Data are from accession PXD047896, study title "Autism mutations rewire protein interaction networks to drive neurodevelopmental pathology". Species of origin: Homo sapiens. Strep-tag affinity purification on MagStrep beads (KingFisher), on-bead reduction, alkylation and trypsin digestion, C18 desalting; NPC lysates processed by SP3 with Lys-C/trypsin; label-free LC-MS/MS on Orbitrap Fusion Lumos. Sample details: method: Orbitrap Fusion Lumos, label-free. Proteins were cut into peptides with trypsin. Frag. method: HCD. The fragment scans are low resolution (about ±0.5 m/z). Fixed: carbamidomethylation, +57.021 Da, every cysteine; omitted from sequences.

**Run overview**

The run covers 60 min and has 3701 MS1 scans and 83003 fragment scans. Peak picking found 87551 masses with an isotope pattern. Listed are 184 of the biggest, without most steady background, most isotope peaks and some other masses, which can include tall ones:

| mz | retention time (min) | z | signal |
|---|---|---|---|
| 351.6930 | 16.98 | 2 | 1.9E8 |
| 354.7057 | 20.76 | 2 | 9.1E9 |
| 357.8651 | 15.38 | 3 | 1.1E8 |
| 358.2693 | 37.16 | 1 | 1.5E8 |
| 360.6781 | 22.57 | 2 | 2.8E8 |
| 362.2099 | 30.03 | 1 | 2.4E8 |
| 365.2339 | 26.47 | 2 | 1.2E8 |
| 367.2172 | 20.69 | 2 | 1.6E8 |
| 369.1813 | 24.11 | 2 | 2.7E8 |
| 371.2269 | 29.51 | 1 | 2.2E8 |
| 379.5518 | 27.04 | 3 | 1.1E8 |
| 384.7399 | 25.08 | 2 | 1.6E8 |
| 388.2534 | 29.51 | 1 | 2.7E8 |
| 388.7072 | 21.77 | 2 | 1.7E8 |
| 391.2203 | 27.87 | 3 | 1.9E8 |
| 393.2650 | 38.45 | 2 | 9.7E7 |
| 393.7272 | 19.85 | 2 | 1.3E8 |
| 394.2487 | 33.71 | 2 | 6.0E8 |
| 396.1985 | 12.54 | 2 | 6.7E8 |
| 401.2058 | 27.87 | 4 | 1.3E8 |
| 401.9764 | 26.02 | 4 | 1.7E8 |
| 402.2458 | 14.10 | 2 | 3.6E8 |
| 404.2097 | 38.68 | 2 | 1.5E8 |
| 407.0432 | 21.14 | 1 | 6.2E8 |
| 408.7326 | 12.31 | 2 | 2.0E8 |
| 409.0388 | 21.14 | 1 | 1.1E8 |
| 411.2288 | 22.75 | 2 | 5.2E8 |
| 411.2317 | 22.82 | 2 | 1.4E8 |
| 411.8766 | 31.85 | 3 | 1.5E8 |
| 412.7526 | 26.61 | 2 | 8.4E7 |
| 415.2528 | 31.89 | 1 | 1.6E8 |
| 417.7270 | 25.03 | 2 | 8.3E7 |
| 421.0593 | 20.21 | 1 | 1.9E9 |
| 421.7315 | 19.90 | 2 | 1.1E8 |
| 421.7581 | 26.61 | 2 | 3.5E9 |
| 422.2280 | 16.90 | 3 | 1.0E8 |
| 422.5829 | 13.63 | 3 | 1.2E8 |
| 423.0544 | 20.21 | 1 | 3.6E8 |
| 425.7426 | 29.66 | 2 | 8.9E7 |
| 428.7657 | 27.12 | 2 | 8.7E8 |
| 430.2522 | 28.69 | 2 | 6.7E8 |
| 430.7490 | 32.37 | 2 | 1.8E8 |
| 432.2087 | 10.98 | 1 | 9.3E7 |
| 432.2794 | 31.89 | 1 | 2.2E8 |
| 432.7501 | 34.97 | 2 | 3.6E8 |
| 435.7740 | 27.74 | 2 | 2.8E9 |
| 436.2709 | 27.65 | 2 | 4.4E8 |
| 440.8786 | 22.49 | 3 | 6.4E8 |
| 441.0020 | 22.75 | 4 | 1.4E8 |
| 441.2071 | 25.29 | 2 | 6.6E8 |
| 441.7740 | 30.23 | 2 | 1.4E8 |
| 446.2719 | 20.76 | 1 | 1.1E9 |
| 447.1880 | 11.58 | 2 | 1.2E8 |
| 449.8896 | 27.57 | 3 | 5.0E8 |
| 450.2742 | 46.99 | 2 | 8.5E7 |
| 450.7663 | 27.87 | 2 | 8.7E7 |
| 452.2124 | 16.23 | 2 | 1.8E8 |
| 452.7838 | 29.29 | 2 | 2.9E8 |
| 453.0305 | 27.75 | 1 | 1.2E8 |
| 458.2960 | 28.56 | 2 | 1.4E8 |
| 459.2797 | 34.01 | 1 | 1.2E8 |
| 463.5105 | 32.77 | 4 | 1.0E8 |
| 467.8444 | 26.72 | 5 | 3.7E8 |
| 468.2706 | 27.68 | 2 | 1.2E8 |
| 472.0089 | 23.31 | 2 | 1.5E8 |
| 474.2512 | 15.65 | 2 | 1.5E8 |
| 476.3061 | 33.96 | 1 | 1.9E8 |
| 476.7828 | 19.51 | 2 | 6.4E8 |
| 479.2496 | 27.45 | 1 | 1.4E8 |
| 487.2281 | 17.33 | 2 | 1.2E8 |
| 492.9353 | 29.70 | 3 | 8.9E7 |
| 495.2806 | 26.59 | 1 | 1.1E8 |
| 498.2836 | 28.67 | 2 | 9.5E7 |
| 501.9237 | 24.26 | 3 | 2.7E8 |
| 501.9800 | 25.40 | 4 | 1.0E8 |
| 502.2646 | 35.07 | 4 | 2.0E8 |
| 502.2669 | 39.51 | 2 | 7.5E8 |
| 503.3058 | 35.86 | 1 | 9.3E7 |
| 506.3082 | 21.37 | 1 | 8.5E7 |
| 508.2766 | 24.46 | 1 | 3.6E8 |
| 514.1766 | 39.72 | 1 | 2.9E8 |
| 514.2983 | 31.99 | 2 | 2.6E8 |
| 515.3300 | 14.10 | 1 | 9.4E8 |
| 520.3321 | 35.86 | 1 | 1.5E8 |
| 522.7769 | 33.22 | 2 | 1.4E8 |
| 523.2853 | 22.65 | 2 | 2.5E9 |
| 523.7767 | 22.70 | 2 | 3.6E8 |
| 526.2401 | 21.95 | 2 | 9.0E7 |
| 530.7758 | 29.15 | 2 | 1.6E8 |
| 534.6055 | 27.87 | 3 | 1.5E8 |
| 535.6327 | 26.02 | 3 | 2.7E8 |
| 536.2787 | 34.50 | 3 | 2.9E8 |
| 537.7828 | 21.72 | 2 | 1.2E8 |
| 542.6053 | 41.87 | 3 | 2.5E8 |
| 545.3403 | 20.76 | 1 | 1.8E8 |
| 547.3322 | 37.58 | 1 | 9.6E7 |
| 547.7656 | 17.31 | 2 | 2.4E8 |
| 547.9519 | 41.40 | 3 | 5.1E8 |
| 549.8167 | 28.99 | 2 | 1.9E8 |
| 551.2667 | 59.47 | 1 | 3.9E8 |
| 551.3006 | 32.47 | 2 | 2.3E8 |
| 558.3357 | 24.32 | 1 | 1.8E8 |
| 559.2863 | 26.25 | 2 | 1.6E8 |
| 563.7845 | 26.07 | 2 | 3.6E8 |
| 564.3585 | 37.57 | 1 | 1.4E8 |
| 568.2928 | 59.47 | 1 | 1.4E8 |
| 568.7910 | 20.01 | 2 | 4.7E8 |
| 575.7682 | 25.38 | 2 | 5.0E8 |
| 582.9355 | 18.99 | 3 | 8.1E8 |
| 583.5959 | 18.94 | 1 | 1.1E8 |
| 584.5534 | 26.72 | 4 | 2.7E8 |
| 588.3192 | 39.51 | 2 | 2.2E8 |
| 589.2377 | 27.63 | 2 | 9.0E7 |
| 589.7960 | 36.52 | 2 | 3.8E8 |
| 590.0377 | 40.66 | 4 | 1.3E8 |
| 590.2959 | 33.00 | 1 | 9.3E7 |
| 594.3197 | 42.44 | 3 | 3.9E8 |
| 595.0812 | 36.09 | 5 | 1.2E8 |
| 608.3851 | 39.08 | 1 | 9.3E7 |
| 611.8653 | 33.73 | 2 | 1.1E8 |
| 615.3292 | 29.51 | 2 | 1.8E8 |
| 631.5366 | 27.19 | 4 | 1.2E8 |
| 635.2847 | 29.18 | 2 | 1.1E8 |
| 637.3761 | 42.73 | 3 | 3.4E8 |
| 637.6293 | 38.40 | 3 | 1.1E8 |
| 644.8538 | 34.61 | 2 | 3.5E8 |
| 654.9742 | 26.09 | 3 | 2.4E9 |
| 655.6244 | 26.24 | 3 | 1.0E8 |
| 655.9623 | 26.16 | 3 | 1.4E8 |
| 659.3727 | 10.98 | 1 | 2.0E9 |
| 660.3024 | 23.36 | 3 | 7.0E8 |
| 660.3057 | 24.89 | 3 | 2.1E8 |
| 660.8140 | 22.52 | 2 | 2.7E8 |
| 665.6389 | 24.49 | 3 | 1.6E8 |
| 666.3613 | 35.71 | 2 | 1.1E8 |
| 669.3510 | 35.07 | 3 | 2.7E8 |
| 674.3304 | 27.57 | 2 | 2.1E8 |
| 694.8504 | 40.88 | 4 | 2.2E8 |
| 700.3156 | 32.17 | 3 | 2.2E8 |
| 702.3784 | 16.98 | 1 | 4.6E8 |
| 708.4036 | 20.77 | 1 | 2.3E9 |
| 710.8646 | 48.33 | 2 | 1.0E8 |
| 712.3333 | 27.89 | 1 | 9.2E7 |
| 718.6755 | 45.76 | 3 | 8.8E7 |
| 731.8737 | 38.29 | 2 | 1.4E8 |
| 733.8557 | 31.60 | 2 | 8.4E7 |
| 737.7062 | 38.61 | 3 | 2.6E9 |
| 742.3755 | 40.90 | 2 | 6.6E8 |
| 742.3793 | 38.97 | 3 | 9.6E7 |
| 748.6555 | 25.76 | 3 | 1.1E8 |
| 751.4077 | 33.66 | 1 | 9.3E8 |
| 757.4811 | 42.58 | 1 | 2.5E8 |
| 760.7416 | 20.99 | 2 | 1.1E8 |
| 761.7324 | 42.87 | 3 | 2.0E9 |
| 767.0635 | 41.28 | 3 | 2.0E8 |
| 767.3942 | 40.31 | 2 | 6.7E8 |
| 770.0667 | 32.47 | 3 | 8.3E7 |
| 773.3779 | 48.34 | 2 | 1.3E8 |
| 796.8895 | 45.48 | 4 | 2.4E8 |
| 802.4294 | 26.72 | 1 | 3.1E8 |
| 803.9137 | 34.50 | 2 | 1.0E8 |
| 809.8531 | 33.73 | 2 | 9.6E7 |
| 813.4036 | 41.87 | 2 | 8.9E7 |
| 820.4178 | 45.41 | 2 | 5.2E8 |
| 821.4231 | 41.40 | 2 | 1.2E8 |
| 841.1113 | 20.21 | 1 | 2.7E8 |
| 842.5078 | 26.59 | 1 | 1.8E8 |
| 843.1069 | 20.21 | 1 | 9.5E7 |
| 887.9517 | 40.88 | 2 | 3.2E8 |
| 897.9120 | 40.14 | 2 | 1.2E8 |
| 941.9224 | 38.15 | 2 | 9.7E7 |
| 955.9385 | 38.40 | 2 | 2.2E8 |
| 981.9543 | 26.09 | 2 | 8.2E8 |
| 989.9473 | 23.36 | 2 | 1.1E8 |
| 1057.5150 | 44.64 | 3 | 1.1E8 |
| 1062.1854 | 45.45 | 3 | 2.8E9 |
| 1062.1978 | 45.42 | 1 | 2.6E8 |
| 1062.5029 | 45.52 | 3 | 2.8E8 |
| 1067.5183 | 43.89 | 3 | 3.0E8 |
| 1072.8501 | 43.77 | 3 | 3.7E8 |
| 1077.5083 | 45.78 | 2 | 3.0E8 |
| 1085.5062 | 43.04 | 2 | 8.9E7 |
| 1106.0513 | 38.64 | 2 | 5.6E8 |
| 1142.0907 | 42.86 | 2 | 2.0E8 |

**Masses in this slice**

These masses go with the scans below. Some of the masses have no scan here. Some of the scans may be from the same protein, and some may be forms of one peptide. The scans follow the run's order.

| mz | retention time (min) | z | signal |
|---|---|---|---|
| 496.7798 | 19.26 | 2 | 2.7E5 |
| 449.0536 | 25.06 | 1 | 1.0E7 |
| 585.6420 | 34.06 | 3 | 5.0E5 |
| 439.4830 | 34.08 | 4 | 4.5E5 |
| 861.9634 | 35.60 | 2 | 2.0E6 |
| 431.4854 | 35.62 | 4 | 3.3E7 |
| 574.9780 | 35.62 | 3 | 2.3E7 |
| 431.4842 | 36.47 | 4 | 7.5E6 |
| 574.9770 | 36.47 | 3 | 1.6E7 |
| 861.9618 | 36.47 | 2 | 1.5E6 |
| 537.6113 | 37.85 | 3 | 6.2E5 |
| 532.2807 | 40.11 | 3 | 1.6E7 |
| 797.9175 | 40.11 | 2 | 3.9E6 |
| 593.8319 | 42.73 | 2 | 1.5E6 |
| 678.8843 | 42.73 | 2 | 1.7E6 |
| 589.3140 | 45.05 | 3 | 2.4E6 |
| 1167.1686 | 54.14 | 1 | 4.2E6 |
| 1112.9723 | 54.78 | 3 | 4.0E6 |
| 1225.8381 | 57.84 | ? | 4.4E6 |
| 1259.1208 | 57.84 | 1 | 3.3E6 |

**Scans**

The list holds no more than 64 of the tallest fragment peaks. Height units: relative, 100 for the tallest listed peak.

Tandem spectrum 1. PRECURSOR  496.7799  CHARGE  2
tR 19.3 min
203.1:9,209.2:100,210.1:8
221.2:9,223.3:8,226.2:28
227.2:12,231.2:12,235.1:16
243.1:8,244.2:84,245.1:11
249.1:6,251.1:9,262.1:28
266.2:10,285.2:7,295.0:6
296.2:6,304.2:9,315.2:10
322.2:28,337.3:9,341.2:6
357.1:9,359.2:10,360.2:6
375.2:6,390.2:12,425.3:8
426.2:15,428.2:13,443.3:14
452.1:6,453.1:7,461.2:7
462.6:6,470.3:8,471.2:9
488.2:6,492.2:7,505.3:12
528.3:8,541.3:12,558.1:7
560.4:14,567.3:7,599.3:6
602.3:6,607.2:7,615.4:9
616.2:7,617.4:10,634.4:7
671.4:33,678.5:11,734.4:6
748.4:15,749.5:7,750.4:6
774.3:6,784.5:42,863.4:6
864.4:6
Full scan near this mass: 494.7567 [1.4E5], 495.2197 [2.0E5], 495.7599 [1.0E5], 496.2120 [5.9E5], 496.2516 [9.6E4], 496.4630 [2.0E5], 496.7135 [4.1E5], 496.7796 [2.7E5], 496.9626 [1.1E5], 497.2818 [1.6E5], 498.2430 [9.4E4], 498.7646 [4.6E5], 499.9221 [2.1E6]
Explained peaks:
244.2,y2+ +PK
315.2,y3+ +A
443.3,y4+ +Q
671.4,y6+ +LD
784.5,y7+ +I
209.2,b2+ +AH
322.2,b3+ +I
678.5,b6+ +LDQ
749.5,b7+ +A
226.2,y2-H2O+
304.2,b3-H2O+
Rank 1: AHILDQAPK
Est. probability: 99%
Alternative assignments: none
Source protein: Dual specificity tyrosine-phosphorylation-regulated kinase 1A (DYRK1A, Q13627)

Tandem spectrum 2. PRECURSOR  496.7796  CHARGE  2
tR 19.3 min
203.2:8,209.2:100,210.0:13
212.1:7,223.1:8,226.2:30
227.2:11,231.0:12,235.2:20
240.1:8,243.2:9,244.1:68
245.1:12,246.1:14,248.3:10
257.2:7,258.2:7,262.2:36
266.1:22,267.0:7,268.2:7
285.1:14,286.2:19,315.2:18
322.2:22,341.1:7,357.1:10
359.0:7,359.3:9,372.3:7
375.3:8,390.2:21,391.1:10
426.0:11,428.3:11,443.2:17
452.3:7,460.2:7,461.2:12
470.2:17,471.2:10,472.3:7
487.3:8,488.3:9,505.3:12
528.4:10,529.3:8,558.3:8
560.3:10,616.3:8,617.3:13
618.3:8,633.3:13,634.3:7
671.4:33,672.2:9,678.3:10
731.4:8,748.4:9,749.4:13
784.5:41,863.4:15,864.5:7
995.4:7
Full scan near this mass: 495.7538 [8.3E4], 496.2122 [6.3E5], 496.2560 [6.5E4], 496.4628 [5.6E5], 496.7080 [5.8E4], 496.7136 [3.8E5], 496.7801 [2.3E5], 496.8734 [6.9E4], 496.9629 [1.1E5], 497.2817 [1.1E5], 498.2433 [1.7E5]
The same precursor as scan 1 and at about the same time. The peaks in common include that scan's b3+, b6+, b7+, y2+, y3+, y4+, y6+ and y7+.
Explained peaks:
244.1,y2+ +PK
315.2,y3+ +A
443.2,y4+ +Q
558.3,y5+ +D
671.4,y6+ +L
784.5,y7+ +I
209.2,b2+ +AH
322.2,b3+ +I
678.3,b6+ +LDQ
749.4,b7+ +A
375.3,b7++
226.2,y2-H2O+
452.3,y8-H2O++
731.4,b7-H2O+
Rank 1: AHILDQAPK
Est. probability: 99%
Alternative assignments: none
Source protein: Dual specificity tyrosine-phosphorylation-regulated kinase 1A (DYRK1A, Q13627)

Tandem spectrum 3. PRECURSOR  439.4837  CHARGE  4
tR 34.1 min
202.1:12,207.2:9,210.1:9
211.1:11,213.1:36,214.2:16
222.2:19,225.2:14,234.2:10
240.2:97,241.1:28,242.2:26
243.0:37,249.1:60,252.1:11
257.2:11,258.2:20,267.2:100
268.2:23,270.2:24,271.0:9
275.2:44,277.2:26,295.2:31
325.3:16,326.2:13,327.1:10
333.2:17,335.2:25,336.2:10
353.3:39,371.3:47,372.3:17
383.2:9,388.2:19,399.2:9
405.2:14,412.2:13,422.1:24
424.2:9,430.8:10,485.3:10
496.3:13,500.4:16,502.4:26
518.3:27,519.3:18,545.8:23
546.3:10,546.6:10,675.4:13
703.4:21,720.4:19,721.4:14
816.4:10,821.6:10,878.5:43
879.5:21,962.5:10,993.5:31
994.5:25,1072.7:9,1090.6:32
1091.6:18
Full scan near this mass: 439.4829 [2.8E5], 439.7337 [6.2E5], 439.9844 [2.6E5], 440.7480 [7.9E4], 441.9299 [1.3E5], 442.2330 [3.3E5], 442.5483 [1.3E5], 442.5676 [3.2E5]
Explained peaks:
275.2,y2+ +KK
388.2,y3+ +L
502.4,y4+ +N
720.4,y5+ +W(diox)
821.6,y6+ +T
878.5,y7+ +G
993.5,y8+ +D
1090.6,y9+ +P
545.8,y9++
295.2,b2+ +FF
424.2,b3+ +E
333.2,b5++ +KL
518.3,b9++
257.2,y2-H2O+
258.2,y2-NH3+
371.3,y3-NH3+
485.3,y4-NH3+
703.4,y5-NH3+
675.4,b11-H2O++
267.2,a2+
372.3,y3-NH3+ isotope
879.5,y7+ isotope
994.5,y8+ isotope
1091.6,y9+ isotope
Rank 1: FFEKLPDGTW(diox)NLKK
Est. probability: 90%
Alternative assignments: none
Source protein: Dual specificity tyrosine-phosphorylation-regulated kinase 1A (DYRK1A, Q13627)

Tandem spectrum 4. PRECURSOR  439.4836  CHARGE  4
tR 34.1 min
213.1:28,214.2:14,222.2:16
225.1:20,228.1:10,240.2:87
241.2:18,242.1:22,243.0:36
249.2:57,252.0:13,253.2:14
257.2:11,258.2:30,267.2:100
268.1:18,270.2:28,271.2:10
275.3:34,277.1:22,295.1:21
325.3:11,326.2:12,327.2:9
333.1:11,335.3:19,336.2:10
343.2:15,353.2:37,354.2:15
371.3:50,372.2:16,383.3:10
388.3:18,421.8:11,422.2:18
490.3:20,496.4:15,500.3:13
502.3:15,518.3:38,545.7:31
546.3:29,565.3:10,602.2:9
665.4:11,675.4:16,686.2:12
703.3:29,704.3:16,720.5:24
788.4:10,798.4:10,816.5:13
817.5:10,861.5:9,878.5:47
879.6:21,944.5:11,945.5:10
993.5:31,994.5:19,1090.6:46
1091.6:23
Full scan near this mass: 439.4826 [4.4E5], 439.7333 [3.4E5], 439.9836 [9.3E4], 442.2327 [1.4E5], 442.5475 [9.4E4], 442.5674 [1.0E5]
The same precursor as scan 3 and at about the same time. Recurring here: that scan's y2+, y3+, y4+, y5+, y7+, y8+, y9+ and y9++.
Explained peaks:
275.3,y2+ +KK
388.3,y3+ +L
502.3,y4+ +N
720.5,y5+ +W(diox)
878.5,y7+ +GT
993.5,y8+ +D
1090.6,y9+ +P
545.7,y9++
665.4,b5+
518.3,b9++
257.2,y2-H2O+
258.2,y2-NH3+
861.5,y7-NH3+
277.1,b2-H2O+
675.4,b11-H2O++
267.2,a2+
879.6,y7+ isotope
994.5,y8+ isotope
1091.6,y9+ isotope
Rank 1: FFEKLPDGTW(diox)NLKK
Est. probability: 90%
Alternative assignments: none
Source protein: Dual specificity tyrosine-phosphorylation-regulated kinase 1A (DYRK1A, Q13627)

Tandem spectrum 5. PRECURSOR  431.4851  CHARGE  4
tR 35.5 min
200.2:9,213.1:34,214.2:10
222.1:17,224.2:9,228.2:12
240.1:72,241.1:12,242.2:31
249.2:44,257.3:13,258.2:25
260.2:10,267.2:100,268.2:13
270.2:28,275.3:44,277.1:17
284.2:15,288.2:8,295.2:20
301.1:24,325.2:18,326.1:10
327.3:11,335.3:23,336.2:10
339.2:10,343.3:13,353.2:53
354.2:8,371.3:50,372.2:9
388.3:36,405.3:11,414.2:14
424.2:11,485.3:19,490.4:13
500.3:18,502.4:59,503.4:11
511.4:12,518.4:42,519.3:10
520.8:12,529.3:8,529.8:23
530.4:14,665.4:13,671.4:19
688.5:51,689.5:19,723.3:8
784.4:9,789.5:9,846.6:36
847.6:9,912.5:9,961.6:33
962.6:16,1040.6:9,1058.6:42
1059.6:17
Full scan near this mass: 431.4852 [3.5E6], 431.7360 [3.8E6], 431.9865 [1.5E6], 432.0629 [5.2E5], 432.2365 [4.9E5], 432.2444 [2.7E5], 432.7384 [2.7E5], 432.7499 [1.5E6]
Relative to scan 4, this peptide measures about 31.99 Da lighter. Shared peaks include scan 4's b5+, b9++, y2+, y3+ and y4+. Moved by the same mass, divided by the ion's charge: scan 4's y5+ to 688.5, y7+ to 846.6, y8+ to 961.6, y9+ to 1058.6, y9++ to 529.8.
Explained peaks:
275.3,y2+ +KK
388.3,y3+ +L
502.4,y4+ +N
688.5,y5+ +W
789.5,y6+ +T
846.6,y7+ +G
961.6,y8+ +D
1058.6,y9+ +P
529.8,y9++
295.2,b2+ +FF
424.2,b3+ +E
665.4,b5+ +KL
518.4,b9++
257.3,y2-H2O+
258.2,y2-NH3+
485.3,y4-NH3+
267.2,a2+
503.4,y4+ isotope
689.5,y5+ isotope
847.6,y7+ isotope
962.6,y8+ isotope
1059.6,y9+ isotope
Rank 1: FFEKLPDGTWNLKK
Est. probability: 99%
Alternative assignments: none
Source protein: Dual specificity tyrosine-phosphorylation-regulated kinase 1A (DYRK1A, Q13627)

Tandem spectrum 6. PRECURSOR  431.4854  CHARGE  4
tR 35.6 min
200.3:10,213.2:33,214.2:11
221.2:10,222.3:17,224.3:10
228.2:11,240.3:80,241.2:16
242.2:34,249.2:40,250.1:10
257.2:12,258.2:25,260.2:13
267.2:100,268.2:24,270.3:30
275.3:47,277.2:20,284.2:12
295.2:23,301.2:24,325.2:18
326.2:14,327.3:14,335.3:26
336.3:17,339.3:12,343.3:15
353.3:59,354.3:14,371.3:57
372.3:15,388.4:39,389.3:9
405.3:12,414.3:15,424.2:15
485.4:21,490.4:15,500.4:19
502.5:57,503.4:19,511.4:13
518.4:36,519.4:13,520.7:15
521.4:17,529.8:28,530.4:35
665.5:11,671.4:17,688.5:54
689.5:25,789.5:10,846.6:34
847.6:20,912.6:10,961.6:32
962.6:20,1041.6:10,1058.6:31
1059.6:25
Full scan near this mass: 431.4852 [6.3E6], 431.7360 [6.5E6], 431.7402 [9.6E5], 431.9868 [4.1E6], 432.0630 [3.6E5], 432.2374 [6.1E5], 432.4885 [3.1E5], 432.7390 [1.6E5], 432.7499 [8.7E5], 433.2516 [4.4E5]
Same precursor as scan 5 and at about the same time. Recurring here: that scan's y3+, y4+, y5+, y6+, y7+, y8+, y9+ and y9++.
Explained peaks:
275.3,y2+ +KK
388.4,y3+ +L
502.5,y4+ +N
688.5,y5+ +W
789.5,y6+ +T
846.6,y7+ +G
961.6,y8+ +D
1058.6,y9+ +P
529.8,y9++
295.2,b2+ +FF
424.2,b3+ +E
665.5,b5+ +KL
518.4,b9++
257.2,y2-H2O+
258.2,y2-NH3+
371.3,y3-NH3+
485.4,y4-NH3+
671.4,y5-NH3+
1041.6,y9-NH3+
267.2,a2+
372.3,y3-NH3+ isotope
389.3,y3+ isotope
503.4,y4+ isotope
689.5,y5+ isotope
847.6,y7+ isotope
962.6,y8+ isotope
1059.6,y9+ isotope
Rank 1: FFEKLPDGTWNLKK
Est. probability: 99%
Alternative assignments: none
Source protein: Dual specificity tyrosine-phosphorylation-regulated kinase 1A (DYRK1A, Q13627)

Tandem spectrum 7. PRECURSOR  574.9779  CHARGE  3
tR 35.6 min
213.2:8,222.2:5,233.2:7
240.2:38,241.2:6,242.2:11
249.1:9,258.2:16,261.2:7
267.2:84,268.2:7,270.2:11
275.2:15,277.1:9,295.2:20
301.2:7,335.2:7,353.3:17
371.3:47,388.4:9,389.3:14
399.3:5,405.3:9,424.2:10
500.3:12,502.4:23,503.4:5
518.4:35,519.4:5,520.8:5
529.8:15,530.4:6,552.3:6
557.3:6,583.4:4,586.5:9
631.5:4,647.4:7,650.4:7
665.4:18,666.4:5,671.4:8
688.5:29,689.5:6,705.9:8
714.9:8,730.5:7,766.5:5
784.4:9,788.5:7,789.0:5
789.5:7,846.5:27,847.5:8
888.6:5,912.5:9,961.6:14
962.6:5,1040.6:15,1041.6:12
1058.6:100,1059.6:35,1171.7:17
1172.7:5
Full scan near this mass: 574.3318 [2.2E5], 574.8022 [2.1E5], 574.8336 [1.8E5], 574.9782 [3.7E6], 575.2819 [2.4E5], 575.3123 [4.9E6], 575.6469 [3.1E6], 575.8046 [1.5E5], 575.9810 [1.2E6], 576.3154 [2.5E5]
Same neutral mass as scan 5, at another charge and at about the same time. The peaks in common include scan 5's y3+, y4+, y5+, y6+, y7+, y8+, y9+ and y9++.
Explained peaks:
275.2,y2+ +KK
388.4,y3+ +L
502.4,y4+ +N
688.5,y5+ +W
789.5,y6+ +T
846.5,y7+ +G
961.6,y8+ +D
1058.6,y9+ +P
529.8,y9++
1171.7,y10+ +L
586.5,y10++
650.4,y11++ +K
714.9,y12++ +E
788.5,y13++ +F
295.2,b2+ +FF
424.2,b3+ +E
552.3,b4+ +K
665.4,b5+ +L
518.4,b9++
258.2,y2-NH3+
371.3,y3-NH3+
1040.6,y9-H2O+
705.9,y12-H2O++
647.4,b5-H2O+
267.2,a2+
503.4,y4+ isotope
666.4,b5+ isotope
689.5,y5+ isotope
847.5,y7+ isotope
962.6,y8+ isotope
1041.6,y9-H2O+ isotope
1059.6,y9+ isotope
1172.7,y10+ isotope
Rank 1: FFEKLPDGTWNLKK
Est. probability: 99%
Alternative assignments: none
Source protein: Dual specificity tyrosine-phosphorylation-regulated kinase 1A (DYRK1A, Q13627)

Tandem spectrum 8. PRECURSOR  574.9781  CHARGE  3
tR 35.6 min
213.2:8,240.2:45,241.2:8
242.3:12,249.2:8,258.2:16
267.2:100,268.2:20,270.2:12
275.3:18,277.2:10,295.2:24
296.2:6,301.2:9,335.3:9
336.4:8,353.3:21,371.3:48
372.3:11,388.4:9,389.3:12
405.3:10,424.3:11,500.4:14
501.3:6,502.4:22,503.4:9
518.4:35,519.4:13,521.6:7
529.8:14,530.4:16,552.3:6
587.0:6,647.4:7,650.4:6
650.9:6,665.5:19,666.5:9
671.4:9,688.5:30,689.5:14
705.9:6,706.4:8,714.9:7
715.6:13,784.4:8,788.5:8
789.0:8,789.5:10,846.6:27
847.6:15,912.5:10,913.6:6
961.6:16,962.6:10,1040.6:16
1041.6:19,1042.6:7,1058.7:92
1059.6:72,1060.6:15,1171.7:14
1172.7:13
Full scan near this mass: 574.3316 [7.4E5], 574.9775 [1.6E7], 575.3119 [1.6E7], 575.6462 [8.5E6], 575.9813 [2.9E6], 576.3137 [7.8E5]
Same neutral mass as scan 6, in a different charge state and at about the same time. Recurring here: that scan's y3+, y4+, y5+, y6+, y7+, y8+, y9+ and y9++.
Explained peaks:
275.3,y2+ +KK
388.4,y3+ +L
502.4,y4+ +N
688.5,y5+ +W
789.5,y6+ +T
846.6,y7+ +G
961.6,y8+ +D
1058.7,y9+ +P
529.8,y9++
1171.7,y10+ +L
650.4,y11++ +K
714.9,y12++ +E
788.5,y13++ +F
295.2,b2+ +FF
424.3,b3+ +E
552.3,b4+ +K
665.5,b5+ +L
518.4,b9++
258.2,y2-NH3+
371.3,y3-NH3+
671.4,y5-NH3+
1040.6,y9-H2O+
1041.6,y9-NH3+
705.9,y12-H2O++
647.4,b5-H2O+
267.2,a2+
372.3,y3-NH3+ isotope
503.4,y4+ isotope
666.5,b5+ isotope
689.5,y5+ isotope
847.6,y7+ isotope
962.6,y8+ isotope
1042.6,y9-NH3+ isotope
1059.6,y9+ isotope
Rank 1: FFEKLPDGTWNLKK
Est. probability: 99%
Alternative assignments: none
Source protein: Dual specificity tyrosine-phosphorylation-regulated kinase 1A (DYRK1A, Q13627)

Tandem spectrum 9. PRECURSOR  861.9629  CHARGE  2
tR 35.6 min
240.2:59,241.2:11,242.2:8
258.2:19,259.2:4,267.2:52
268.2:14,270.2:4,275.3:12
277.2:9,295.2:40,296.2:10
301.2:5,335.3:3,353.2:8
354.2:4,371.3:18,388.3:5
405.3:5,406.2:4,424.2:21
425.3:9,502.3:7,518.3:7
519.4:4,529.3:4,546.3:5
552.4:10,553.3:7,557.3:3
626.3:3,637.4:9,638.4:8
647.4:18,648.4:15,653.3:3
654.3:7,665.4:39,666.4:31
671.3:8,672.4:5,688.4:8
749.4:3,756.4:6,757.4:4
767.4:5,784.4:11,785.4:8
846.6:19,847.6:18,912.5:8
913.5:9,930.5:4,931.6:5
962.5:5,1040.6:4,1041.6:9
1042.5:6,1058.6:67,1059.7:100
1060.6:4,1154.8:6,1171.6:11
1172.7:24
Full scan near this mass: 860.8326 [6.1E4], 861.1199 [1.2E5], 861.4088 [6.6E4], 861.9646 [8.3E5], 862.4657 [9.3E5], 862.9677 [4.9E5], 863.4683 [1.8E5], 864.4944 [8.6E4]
The same neutral mass as scan 5, at another charge and at about the same time. The peaks in common include scan 5's b3+, b5+, y2+, y3+, y4+, y5+, y7+ and y9+.
Explained peaks:
275.3,y2+ +KK
388.3,y3+ +L
502.3,y4+ +N
688.4,y5+ +W
846.6,y7+ +GT
1058.6,y9+ +PD
1171.6,y10+ +L
295.2,b2+ +FF
424.2,b3+ +E
552.4,b4+ +K
665.4,b5+ +L
258.2,y2-NH3+
371.3,y3-NH3+
1040.6,y9-H2O+
1041.6,y9-NH3+
277.2,b2-H2O+
647.4,b5-H2O+
267.2,a2+
637.4,a5+
1042.5,y9-NH3+ isotope
Rank 1: FFEKLPDGTWNLKK
Est. probability: 99%
Alternative assignments: none
Source protein: Dual specificity tyrosine-phosphorylation-regulated kinase 1A (DYRK1A, Q13627)

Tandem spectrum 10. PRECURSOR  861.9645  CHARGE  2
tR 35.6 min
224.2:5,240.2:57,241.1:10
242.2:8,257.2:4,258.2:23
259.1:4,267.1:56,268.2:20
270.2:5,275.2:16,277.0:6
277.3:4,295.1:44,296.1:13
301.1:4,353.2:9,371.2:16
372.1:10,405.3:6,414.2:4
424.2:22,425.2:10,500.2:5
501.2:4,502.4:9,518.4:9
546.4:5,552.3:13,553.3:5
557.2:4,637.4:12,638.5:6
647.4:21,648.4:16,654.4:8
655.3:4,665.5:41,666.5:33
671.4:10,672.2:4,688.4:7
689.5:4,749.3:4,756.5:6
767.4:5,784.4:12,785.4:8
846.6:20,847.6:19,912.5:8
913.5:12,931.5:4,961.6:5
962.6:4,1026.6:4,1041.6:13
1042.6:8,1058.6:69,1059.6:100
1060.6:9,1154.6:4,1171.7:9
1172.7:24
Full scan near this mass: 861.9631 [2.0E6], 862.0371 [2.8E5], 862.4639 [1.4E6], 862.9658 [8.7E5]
Same neutral mass as scan 6, in a different charge state and at about the same time. The peaks in common include scan 6's b5+, b9++, y2+, y4+, y5+, y7+, y8+ and y9+.
Explained peaks:
275.2,y2+ +KK
502.4,y4+ +NL
688.4,y5+ +W
846.6,y7+ +GT
961.6,y8+ +D
1058.6,y9+ +P
1171.7,y10+ +L
295.1,b2+ +FF
424.2,b3+ +E
552.3,b4+ +K
665.5,b5+ +L
518.4,b9++
257.2,y2-H2O+
258.2,y2-NH3+
371.2,y3-NH3+
671.4,y5-NH3+
1041.6,y9-NH3+
1154.6,y10-NH3+
277.3,b2-H2O+
647.4,b5-H2O+
267.1,a2+
637.4,a5+
553.3,b4+ isotope
672.2,y5-NH3+ isotope
1042.6,y9-NH3+ isotope
Rank 1: FFEKLPDGTWNLKK
Est. probability: 99%
Alternative assignments: none
Source protein: Dual specificity tyrosine-phosphorylation-regulated kinase 1A (DYRK1A, Q13627)

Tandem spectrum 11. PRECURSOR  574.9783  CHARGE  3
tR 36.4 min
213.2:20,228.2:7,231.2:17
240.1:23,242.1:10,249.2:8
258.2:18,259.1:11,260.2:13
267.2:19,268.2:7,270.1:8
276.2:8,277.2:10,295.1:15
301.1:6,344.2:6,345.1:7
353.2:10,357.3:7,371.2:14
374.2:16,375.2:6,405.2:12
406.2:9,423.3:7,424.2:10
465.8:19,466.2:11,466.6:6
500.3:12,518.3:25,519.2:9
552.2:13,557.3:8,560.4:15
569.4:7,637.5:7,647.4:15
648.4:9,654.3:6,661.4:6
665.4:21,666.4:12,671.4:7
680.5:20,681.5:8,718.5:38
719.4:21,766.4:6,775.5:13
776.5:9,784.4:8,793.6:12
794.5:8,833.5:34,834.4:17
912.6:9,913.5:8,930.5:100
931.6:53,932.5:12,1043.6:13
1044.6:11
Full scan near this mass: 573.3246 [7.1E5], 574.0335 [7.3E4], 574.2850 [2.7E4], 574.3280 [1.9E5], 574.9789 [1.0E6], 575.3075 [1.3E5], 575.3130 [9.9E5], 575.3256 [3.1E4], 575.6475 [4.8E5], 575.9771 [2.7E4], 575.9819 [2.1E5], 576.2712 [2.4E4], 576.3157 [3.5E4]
Explained peaks:
260.2,y2+ +LK
374.2,y3+ +N
560.4,y4+ +W
661.4,y5+ +T
718.5,y6+ +G
833.5,y7+ +D
930.5,y8+ +P
465.8,y8++
1043.6,y9+ +L
276.2,b2+ +KF
423.3,b3+ +F
552.2,b4+ +E
680.5,b5+ +K
793.6,b6+ +L
357.3,y3-NH3+
258.2,b2-H2O+
405.2,b3-H2O+
775.5,b6-H2O+
569.4,precursor-H2O+++
375.2,y3+ isotope
681.5,b5+ isotope
719.4,y6+ isotope
834.4,y7+ isotope
931.6,y8+ isotope
Rank 1: KFFEKLPDGTWNLK
Est. probability: 99%
Alternative assignments: none
Source protein: Dual specificity tyrosine-phosphorylation-regulated kinase 1A (DYRK1A, Q13627)

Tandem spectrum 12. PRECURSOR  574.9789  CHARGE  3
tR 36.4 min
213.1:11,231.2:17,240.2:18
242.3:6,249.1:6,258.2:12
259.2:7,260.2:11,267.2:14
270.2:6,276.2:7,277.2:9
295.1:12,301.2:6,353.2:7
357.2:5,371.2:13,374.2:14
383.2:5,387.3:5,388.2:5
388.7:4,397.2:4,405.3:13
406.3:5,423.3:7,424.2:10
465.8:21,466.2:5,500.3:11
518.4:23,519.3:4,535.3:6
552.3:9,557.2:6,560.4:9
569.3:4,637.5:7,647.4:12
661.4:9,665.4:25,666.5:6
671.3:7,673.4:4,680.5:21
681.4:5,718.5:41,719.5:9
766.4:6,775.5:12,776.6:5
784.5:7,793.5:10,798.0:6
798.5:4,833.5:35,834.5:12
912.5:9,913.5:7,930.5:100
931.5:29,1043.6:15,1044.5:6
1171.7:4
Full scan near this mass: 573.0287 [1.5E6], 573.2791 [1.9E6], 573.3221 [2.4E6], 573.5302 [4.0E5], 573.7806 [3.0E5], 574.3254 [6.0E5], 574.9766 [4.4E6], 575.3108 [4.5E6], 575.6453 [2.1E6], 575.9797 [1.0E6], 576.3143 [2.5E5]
Same precursor as scan 11 and at about the same time. The peaks in common include scan 11's y3+, y4+, y5+, y6+, y7+, y8+, y8++ and y9+.
Explained peaks:
260.2,y2+ +LK
374.2,y3+ +N
560.4,y4+ +W
661.4,y5+ +T
718.5,y6+ +G
833.5,y7+ +D
930.5,y8+ +P
465.8,y8++
1043.6,y9+ +L
1171.7,y10+ +K
798.0,y13++ +FFE
276.2,b2+ +KF
423.3,b3+ +F
552.3,b4+ +E
680.5,b5+ +K
793.5,b6+ +L
242.3,y2-H2O+
912.5,y8-H2O+
258.2,b2-H2O+
405.3,b3-H2O+
535.3,b4-NH3+
775.5,b6-H2O+
681.4,b5+ isotope
719.5,y6+ isotope
776.6,b6-H2O+ isotope
834.5,y7+ isotope
931.5,y8+ isotope
1044.5,y9+ isotope
Rank 1: KFFEKLPDGTWNLK
Est. probability: 99%
Alternative assignments: none
Source protein: Dual specificity tyrosine-phosphorylation-regulated kinase 1A (DYRK1A, Q13627)

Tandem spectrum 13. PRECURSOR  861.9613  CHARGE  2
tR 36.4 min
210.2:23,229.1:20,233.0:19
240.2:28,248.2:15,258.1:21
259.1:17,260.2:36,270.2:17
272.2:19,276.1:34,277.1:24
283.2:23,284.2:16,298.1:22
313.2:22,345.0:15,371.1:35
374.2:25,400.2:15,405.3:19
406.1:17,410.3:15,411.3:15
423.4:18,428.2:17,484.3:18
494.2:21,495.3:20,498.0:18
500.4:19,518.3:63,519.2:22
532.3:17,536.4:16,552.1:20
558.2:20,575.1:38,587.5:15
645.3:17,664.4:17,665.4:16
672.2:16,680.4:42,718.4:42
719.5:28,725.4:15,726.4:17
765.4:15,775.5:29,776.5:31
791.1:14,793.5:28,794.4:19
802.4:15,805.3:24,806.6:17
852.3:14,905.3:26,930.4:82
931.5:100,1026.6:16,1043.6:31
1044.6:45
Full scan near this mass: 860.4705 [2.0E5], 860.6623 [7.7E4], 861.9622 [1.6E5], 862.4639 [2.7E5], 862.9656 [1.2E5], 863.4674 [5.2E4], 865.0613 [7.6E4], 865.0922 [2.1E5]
The same neutral mass as scan 11, at another charge and at about the same time. Recurring here: scan 11's b4+, b5+, b6+, y2+, y3+, y6+, y8+ and y9+.
Explained peaks:
260.2,y2+ +LK
374.2,y3+ +N
718.4,y6+ +GTW
930.4,y8+ +PD
1043.6,y9+ +L
276.1,b2+ +KF
552.1,b4+ +FE
680.4,b5+ +K
793.5,b6+ +L
258.1,b2-H2O+
405.3,b3-H2O+
775.5,b6-H2O+
776.5,b6-NH3+
1044.6,b9-H2O+
248.2,a2+
765.4,a6+
Rank 1: KFFEKLPDGTWNLK
Est. probability: 99%
Alternative assignments: none
Source protein: Dual specificity tyrosine-phosphorylation-regulated kinase 1A (DYRK1A, Q13627)

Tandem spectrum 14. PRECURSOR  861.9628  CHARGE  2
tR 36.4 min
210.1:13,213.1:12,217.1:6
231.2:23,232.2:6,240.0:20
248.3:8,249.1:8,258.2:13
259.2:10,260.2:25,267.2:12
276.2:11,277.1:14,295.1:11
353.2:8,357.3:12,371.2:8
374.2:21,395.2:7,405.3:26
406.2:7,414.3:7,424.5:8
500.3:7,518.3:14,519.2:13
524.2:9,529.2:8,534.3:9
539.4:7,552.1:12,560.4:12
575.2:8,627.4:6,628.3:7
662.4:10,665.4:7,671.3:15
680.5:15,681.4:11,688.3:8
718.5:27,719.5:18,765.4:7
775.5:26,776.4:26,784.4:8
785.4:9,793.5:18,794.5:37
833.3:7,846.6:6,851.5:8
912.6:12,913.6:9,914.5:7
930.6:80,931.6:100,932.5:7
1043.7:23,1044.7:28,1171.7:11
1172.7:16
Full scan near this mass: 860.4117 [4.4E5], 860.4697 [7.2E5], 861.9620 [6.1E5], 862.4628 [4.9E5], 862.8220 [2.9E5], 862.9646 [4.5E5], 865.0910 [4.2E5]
Same neutral mass as scan 11, at another charge and at about the same time. The peaks in common include scan 11's b6+, y2+, y3+, y4+, y6+, y7+, y8+ and y9+.
Explained peaks:
260.2,y2+ +LK
374.2,y3+ +N
560.4,y4+ +W
718.5,y6+ +GT
833.3,y7+ +D
930.6,y8+ +P
1043.7,y9+ +L
1171.7,y10+ +K
276.2,b2+ +KF
680.5,b5+ +FEK
793.5,b6+ +L
357.3,y3-NH3+
912.6,y8-H2O+
258.2,b2-H2O+
405.3,b3-H2O+
534.3,b4-H2O+
662.4,b5-H2O+
775.5,b6-H2O+
776.4,b6-NH3+
1044.7,b9-H2O+
248.3,a2+
395.2,a3+
765.4,a6+
913.6,y8-H2O+ isotope
Rank 1: KFFEKLPDGTWNLK
Est. probability: 99%
Alternative assignments: none
Source protein: Dual specificity tyrosine-phosphorylation-regulated kinase 1A (DYRK1A, Q13627)

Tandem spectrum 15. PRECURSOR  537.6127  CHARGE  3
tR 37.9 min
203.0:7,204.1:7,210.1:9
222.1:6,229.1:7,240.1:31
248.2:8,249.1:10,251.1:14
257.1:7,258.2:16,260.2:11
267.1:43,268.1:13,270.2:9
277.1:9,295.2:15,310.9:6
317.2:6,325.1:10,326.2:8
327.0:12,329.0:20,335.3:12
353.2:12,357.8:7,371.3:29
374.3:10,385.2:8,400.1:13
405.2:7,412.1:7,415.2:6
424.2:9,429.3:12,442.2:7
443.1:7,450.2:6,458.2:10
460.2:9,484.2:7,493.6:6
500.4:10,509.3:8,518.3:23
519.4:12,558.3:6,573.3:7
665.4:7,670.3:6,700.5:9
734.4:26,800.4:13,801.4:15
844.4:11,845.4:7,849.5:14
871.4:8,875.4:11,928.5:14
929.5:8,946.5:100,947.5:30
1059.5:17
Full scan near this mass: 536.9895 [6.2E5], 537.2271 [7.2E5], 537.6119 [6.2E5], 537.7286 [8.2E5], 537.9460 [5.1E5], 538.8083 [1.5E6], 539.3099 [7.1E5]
Compared with scan 14, the neutral mass is about 112.09 Da lighter. The peaks in common include that scan's y2+ and y3+. Moved by the same mass: scan 14's y10+ to 1059.5 (y9+ here).
Explained peaks:
260.2,y2+ +LK
374.3,y3+ +N
734.4,y6+ +GTW(ox)
849.5,y7+ +D
946.5,y8+ +P
1059.5,y9+ +L
295.2,b2+ +FF
424.2,b3+ +E
665.4,b5+ +KL
518.3,b9++
558.3,y4-H2O+
928.5,y8-H2O+
509.3,b9-H2O++
267.1,a2+
277.1,b2-H2O+ or b4++
947.5,y8+ isotope
Rank 1: FFEKLPDGTW(ox)NLK
Est. probability: 90%
Alternative assignments: none
Source protein: Dual specificity tyrosine-phosphorylation-regulated kinase 1A (DYRK1A, Q13627)

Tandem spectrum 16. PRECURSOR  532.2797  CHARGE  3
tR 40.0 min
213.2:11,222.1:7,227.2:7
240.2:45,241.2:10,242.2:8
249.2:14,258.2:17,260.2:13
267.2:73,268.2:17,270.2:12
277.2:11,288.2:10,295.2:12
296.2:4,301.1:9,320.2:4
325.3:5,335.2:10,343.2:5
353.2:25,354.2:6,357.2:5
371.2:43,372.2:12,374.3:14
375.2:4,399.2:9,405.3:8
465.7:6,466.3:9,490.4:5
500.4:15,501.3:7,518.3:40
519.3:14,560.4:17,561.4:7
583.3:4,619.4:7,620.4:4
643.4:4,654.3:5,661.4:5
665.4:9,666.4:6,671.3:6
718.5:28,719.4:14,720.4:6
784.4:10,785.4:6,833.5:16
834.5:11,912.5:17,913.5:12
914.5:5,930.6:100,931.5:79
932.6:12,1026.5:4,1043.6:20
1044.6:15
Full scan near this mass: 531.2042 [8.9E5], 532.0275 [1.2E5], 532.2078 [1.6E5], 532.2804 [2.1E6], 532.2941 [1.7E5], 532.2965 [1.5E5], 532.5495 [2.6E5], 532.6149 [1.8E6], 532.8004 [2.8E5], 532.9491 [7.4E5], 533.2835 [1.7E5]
Against scan 15, the neutral mass is about 16.00 Da lighter. Recurring here: that scan's b2+, b5+, b9++, y2+ and y3+. Moved by the same mass: that scan's y6+ to 718.5, y7+ to 833.5, y8+ to 930.6, y9+ to 1043.6.
Explained peaks:
260.2,y2+ +LK
374.3,y3+ +N
560.4,y4+ +W
661.4,y5+ +T
718.5,y6+ +G
833.5,y7+ +D
930.6,y8+ +P
465.7,y8++
1043.6,y9+ +L
295.2,b2+ +FF
665.4,b5+ +EKL
518.3,b9++
357.2,y3-NH3+
643.4,y5-H2O+
912.5,y8-H2O+
267.2,a2+
375.2,y3+ isotope
561.4,y4+ isotope
719.4,y6+ isotope
834.5,y7+ isotope
913.5,y8-H2O+ isotope
1044.6,y9+ isotope
Rank 1: FFEKLPDGTWNLK
Est. probability: 99%
Alternative assignments: none
Source protein: Dual specificity tyrosine-phosphorylation-regulated kinase 1A (DYRK1A, Q13627)

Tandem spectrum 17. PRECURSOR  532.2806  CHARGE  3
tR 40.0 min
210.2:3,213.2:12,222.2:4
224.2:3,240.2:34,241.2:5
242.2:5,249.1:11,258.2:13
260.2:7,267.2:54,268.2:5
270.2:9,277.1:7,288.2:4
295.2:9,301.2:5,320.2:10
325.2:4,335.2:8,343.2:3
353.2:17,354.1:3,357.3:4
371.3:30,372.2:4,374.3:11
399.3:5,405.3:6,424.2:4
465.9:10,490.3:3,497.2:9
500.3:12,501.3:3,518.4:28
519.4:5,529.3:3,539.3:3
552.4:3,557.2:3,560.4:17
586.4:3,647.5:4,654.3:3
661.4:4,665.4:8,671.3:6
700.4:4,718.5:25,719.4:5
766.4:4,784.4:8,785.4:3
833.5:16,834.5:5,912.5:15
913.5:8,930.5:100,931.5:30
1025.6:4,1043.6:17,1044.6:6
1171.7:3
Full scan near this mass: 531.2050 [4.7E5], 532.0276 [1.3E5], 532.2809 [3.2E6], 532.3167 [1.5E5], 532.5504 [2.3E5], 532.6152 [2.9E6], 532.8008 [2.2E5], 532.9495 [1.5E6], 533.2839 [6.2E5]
The same precursor as scan 16 and at about the same time. Shared peaks include scan 16's y3+, y4+, y5+, y6+, y7+, y8+, y8++ and y9+.
Explained peaks:
260.2,y2+ +LK
374.3,y3+ +N
560.4,y4+ +W
661.4,y5+ +T
718.5,y6+ +G
833.5,y7+ +D
930.5,y8+ +P
465.9,y8++
1043.6,y9+ +L
1171.7,y10+ +K
586.4,y10++
295.2,b2+ +FF
424.2,b3+ +E
552.4,b4+ +K
665.4,b5+ +L
518.4,b9++
357.3,y3-NH3+
700.4,y6-H2O+
912.5,y8-H2O+
1025.6,y9-H2O+
647.5,b5-H2O+
267.2,a2+
719.4,y6+ isotope
834.5,y7+ isotope
931.5,y8+ isotope
1044.6,y9+ isotope
Rank 1: FFEKLPDGTWNLK
Est. probability: 99%
Alternative assignments: none
Source protein: Dual specificity tyrosine-phosphorylation-regulated kinase 1A (DYRK1A, Q13627)

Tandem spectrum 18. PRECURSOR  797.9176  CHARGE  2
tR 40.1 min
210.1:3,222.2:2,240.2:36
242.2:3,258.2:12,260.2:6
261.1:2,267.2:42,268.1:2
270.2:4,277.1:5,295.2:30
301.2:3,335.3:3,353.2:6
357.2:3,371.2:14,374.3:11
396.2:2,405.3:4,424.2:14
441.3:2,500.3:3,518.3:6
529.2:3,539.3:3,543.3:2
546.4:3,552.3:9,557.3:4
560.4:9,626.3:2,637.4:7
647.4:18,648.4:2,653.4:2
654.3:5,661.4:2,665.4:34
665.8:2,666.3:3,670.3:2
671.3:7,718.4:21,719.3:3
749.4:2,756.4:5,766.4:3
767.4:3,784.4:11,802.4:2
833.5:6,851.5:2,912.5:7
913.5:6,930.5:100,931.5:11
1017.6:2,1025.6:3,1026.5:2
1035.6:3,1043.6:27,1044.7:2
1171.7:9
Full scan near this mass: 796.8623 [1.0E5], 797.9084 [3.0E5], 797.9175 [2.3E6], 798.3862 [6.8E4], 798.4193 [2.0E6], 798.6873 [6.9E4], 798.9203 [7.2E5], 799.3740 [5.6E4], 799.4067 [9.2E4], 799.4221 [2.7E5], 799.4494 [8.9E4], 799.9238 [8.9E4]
Same neutral mass as scan 17, in a different charge state and at about the same time. Shared peaks include that scan's y3+, y4+, y5+, y6+, y7+, y8+, y9+ and y10+.
Explained peaks:
260.2,y2+ +LK
374.3,y3+ +N
560.4,y4+ +W
661.4,y5+ +T
718.4,y6+ +G
833.5,y7+ +D
930.5,y8+ +P
1043.6,y9+ +L
1171.7,y10+ +K
295.2,b2+ +FF
424.2,b3+ +E
552.3,b4+ +K
665.4,b5+ +L
1035.6,b9+
242.2,y2-H2O+
357.2,y3-NH3+
543.3,y4-NH3+
912.5,y8-H2O+
1025.6,y9-H2O+
277.1,b2-H2O+
647.4,b5-H2O+
1017.6,b9-H2O+
267.2,a2+
396.2,a3+
637.4,a5+
719.3,y6+ isotope
931.5,y8+ isotope
1044.7,y9+ isotope
Rank 1: FFEKLPDGTWNLK
Est. probability: 99%
Alternative assignments: none
Source protein: Dual specificity tyrosine-phosphorylation-regulated kinase 1A (DYRK1A, Q13627)

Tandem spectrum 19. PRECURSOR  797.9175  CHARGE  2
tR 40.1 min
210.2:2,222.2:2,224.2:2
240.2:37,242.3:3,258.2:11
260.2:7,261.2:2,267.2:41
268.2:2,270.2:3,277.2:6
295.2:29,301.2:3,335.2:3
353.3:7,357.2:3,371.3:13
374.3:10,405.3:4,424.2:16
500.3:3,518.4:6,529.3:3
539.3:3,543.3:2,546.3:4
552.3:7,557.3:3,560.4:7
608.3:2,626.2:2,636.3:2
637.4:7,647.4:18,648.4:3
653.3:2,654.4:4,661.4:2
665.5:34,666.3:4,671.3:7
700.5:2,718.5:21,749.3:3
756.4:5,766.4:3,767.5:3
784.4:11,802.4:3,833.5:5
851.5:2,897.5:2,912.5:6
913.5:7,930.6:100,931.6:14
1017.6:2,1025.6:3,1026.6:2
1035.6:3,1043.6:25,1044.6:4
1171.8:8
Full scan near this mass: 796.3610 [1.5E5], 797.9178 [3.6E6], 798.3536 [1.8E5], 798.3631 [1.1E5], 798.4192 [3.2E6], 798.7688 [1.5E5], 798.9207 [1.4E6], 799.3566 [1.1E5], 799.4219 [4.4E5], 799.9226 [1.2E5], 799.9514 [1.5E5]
Same precursor as scan 18 and at about the same time. Recurring here: scan 18's y2+, y3+, y4+, y6+, y7+, y8+, y9+ and y10+.
Explained peaks:
260.2,y2+ +LK
374.3,y3+ +N
560.4,y4+ +W
718.5,y6+ +GT
833.5,y7+ +D
930.6,y8+ +P
1043.6,y9+ +L
1171.8,y10+ +K
295.2,b2+ +FF
424.2,b3+ +E
552.3,b4+ +K
665.5,b5+ +L
1035.6,b9+
242.3,y2-H2O+
357.2,y3-NH3+
912.5,y8-H2O+
913.5,y8-NH3+
1025.6,y9-H2O+
277.2,b2-H2O+
647.4,b5-H2O+
1017.6,b9-H2O+
267.2,a2+
637.4,a5+
666.3,b5+ isotope
931.6,y8+ isotope
1044.6,y9+ isotope
Rank 1: FFEKLPDGTWNLK
Est. probability: 99%
Alternative assignments: none
Source protein: Dual specificity tyrosine-phosphorylation-regulated kinase 1A (DYRK1A, Q13627)

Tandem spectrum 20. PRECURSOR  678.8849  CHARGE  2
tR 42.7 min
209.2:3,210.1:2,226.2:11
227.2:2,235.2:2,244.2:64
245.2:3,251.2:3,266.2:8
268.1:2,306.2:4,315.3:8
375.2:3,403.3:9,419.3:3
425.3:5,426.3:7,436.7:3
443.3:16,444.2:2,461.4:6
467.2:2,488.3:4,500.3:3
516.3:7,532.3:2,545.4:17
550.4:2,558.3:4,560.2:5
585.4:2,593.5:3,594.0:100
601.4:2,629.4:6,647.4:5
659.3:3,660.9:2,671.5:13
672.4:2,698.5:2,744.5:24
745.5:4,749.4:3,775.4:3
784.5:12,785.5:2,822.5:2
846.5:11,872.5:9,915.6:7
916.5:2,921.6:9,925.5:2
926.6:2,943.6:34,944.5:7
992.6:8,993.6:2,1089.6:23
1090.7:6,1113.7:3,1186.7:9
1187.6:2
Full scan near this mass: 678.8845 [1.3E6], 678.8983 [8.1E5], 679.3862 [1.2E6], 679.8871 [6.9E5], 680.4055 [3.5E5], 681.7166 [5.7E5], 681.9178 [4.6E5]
Against scan 1, the neutral mass is about 364.21 Da heavier. Shared peaks include scan 1's y2+, y3+, y4+, y6+ and y7+. Moved by the same mass: scan 1's b7+ to 1113.7 (b11+ here).
Explained peaks:
244.2,y2+ +PK
315.3,y3+ +A
443.3,y4+ +Q
558.3,y5+ +D
671.5,y6+ +L
784.5,y7+ +I
921.6,y8+ +H
461.4,y8++
992.6,y9+ +A
1089.6,y10+ +P
1186.7,y11+ +P
594.0,y11++
268.1,b3+ +GIP
1113.7,b11+
226.2,y2-H2O+
425.3,y4-H2O+
426.3,y4-NH3+
251.2,b3-NH3+
419.3,b5-NH3+
545.4,y10++ or a6+
444.2,y4+ isotope
672.4,y6+ isotope
785.5,y7+ isotope
993.6,y9+ isotope
1090.7,y10+ isotope
1187.6,y11+ isotope
Rank 1: GIPPAHILDQAPK
Est. probability: 99%
Alternative assignments: none
Source protein: Dual specificity tyrosine-phosphorylation-regulated kinase 1A (DYRK1A, Q13627)

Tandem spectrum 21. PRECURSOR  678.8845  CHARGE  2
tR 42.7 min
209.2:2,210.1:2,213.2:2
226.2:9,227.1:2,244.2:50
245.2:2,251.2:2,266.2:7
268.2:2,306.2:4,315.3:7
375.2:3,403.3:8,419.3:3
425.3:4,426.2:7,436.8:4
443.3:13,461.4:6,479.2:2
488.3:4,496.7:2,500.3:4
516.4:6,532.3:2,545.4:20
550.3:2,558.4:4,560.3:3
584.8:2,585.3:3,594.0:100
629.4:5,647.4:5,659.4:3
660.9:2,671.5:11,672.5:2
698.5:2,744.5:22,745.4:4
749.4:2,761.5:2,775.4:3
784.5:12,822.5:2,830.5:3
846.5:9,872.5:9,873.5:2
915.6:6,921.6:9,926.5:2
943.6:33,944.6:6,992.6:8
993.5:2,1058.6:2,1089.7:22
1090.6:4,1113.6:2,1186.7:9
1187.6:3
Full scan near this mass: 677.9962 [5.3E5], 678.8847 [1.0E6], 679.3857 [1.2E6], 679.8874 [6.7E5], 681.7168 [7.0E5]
The same precursor as scan 20 and at about the same time. Shared peaks include scan 20's y6+, y7+, y8+, y8++, y9+, y10+, y11+ and y11++.
Explained peaks:
244.2,y2+ +PK
315.3,y3+ +A
443.3,y4+ +Q
558.4,y5+ +D
671.5,y6+ +L
784.5,y7+ +I
921.6,y8+ +H
461.4,y8++
992.6,y9+ +A
1089.7,y10+ +P
1186.7,y11+ +P
594.0,y11++
268.2,b3+ +GIP
1113.6,b11+
226.2,y2-H2O+
425.3,y4-H2O+
426.2,y4-NH3+
251.2,b3-NH3+
419.3,b5-NH3+
545.4,y10++ or a6+
672.5,y6+ isotope
993.5,y9+ isotope
1090.6,y10+ isotope
1187.6,y11+ isotope
Rank 1: GIPPAHILDQAPK
Est. probability: 99%
Alternative assignments: none
Source protein: Dual specificity tyrosine-phosphorylation-regulated kinase 1A (DYRK1A, Q13627)

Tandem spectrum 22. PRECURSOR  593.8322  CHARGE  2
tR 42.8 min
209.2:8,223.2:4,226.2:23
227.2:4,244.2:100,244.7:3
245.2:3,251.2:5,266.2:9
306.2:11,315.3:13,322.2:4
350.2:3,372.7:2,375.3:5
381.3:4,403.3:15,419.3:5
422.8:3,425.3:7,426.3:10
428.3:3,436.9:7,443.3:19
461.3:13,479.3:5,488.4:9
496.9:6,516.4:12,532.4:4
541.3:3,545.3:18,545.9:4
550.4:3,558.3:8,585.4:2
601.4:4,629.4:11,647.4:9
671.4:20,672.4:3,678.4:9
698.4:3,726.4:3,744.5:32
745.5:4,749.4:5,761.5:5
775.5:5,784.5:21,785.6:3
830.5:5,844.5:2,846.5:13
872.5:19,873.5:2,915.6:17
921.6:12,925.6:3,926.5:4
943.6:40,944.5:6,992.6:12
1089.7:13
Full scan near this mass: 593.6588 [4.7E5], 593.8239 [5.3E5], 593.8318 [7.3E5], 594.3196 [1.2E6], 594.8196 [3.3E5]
Against scan 21, this peptide measures about 170.10 Da lighter. The two peak together, so the shorter may have broken off the longer in the ion source. The peaks in common include that scan's y4+, y5+, y6+, y7+, y8+, y8++, y9+ and y10+. Moved by the same mass: that scan's b11+ to 943.6 (b9+ here).
Explained peaks:
244.2,y2+ +PK
315.3,y3+ +A
443.3,y4+ +Q
558.3,y5+ +D
671.4,y6+ +L
784.5,y7+ +I
921.6,y8+ +H
461.3,y8++
992.6,y9+ +A
496.9,y9++
1089.7,y10+ +P
545.3,y10++
266.2,b3+ +PPA
403.3,b4+ +H
516.4,b5+ +I
629.4,b6+ +L
744.5,b7+ +D
872.5,b8+ +Q
943.6,b9+ +A
226.2,y2-H2O+
425.3,y4-H2O+
426.3,y4-NH3+
541.3,y5-NH3+
726.4,b7-H2O+
925.6,b9-H2O+
926.5,b9-NH3+
375.3,a4+
601.4,a6+
844.5,a8+
915.6,a9+
672.4,y6+ isotope
745.5,b7+ isotope
785.6,y7+ isotope
873.5,b8+ isotope
944.5,b9+ isotope
Rank 1: PPAHILDQAPK
Est. probability: 99%
Alternative assignments: none
Source protein: Dual specificity tyrosine-phosphorylation-regulated kinase 1A (DYRK1A, Q13627)

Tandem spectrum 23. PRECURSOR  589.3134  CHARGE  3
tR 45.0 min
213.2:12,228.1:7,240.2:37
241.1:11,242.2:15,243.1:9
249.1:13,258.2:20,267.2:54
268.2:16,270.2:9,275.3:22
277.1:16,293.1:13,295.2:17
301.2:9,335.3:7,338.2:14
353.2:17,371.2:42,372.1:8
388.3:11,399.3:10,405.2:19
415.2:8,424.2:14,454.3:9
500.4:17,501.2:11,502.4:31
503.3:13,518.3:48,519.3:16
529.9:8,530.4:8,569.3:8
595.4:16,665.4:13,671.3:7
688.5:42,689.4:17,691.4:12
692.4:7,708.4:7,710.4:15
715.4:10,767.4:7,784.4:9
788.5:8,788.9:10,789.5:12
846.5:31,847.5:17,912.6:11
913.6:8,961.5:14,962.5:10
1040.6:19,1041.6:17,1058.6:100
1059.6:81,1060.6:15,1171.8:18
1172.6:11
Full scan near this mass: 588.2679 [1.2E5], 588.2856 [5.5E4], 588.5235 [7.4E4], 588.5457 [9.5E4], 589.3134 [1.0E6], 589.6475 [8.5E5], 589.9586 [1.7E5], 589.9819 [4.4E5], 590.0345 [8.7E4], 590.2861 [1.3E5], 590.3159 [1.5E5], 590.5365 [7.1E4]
Against scan 10, this peptide measures about 43.00 Da heavier. Recurring here: scan 10's y2+, y4+, y5+, y7+, y8+, y9+ and y10+. Shifted by that mass: that scan's b2+ to 338.2, b4+ to 595.4, b5+ to 708.4.
Explained peaks:
275.3,y2+ +KK
388.3,y3+ +L
502.4,y4+ +N
688.5,y5+ +W
789.5,y6+ +T
846.5,y7+ +G
961.5,y8+ +D
1058.6,y9+ +P
529.9,y9++
1171.8,y10+ +L
338.2,b2+ +(carb)-FF
595.4,b4+ +EK
708.4,b5+ +L
671.3,y5-NH3+
691.4,b5-NH3+
788.5,y13++ or b6-NH3+
503.3,y4+ isotope
689.4,y5+ isotope
847.5,y7+ isotope
962.5,y8+ isotope
1059.6,y9+ isotope
1172.6,y10+ isotope
Rank 1: (carb)-FFEKLPDGTWNLKK
Est. probability: 85%
Alternative assignments: none
Source protein: Dual specificity tyrosine-phosphorylation-regulated kinase 1A (DYRK1A, Q13627)

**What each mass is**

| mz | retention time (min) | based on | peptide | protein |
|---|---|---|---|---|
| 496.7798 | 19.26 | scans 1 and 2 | AHILDQAPK | DYRK1A |
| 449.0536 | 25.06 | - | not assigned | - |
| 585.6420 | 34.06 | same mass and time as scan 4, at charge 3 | FFEKLPDGTW(diox)NLKK | DYRK1A |
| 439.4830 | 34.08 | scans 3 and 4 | FFEKLPDGTW(diox)NLKK | DYRK1A |
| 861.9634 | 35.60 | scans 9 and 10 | FFEKLPDGTWNLKK | DYRK1A |
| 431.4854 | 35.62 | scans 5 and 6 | FFEKLPDGTWNLKK | DYRK1A |
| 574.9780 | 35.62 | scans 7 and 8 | FFEKLPDGTWNLKK | DYRK1A |
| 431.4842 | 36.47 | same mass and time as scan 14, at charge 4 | KFFEKLPDGTWNLK | DYRK1A |
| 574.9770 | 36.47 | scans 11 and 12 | KFFEKLPDGTWNLK | DYRK1A |
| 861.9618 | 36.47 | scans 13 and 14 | KFFEKLPDGTWNLK | DYRK1A |
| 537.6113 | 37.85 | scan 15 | FFEKLPDGTW(ox)NLK | DYRK1A |
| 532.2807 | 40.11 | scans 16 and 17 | FFEKLPDGTWNLK | DYRK1A |
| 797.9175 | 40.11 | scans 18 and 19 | FFEKLPDGTWNLK | DYRK1A |
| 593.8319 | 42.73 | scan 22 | PPAHILDQAPK | DYRK1A |
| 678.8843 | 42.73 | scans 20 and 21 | GIPPAHILDQAPK | DYRK1A |
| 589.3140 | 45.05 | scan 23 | (carb)-FFEKLPDGTWNLKK | DYRK1A |
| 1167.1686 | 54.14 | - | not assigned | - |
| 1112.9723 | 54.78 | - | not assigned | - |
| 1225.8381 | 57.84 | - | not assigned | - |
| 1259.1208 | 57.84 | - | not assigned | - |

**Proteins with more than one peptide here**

- Scans 1, 2, 3, 4, 5, 6, 7, 8, 9, 10, 11, 12, 13, 14, 15, 16, 17, 18, 19, 20, 21, 22 and 23: 6 peptides of Dual specificity tyrosine-phosphorylation-regulated kinase 1A (DYRK1A, Q13627). These scans cover residues 378-390 and 393-407 of its 763 residues.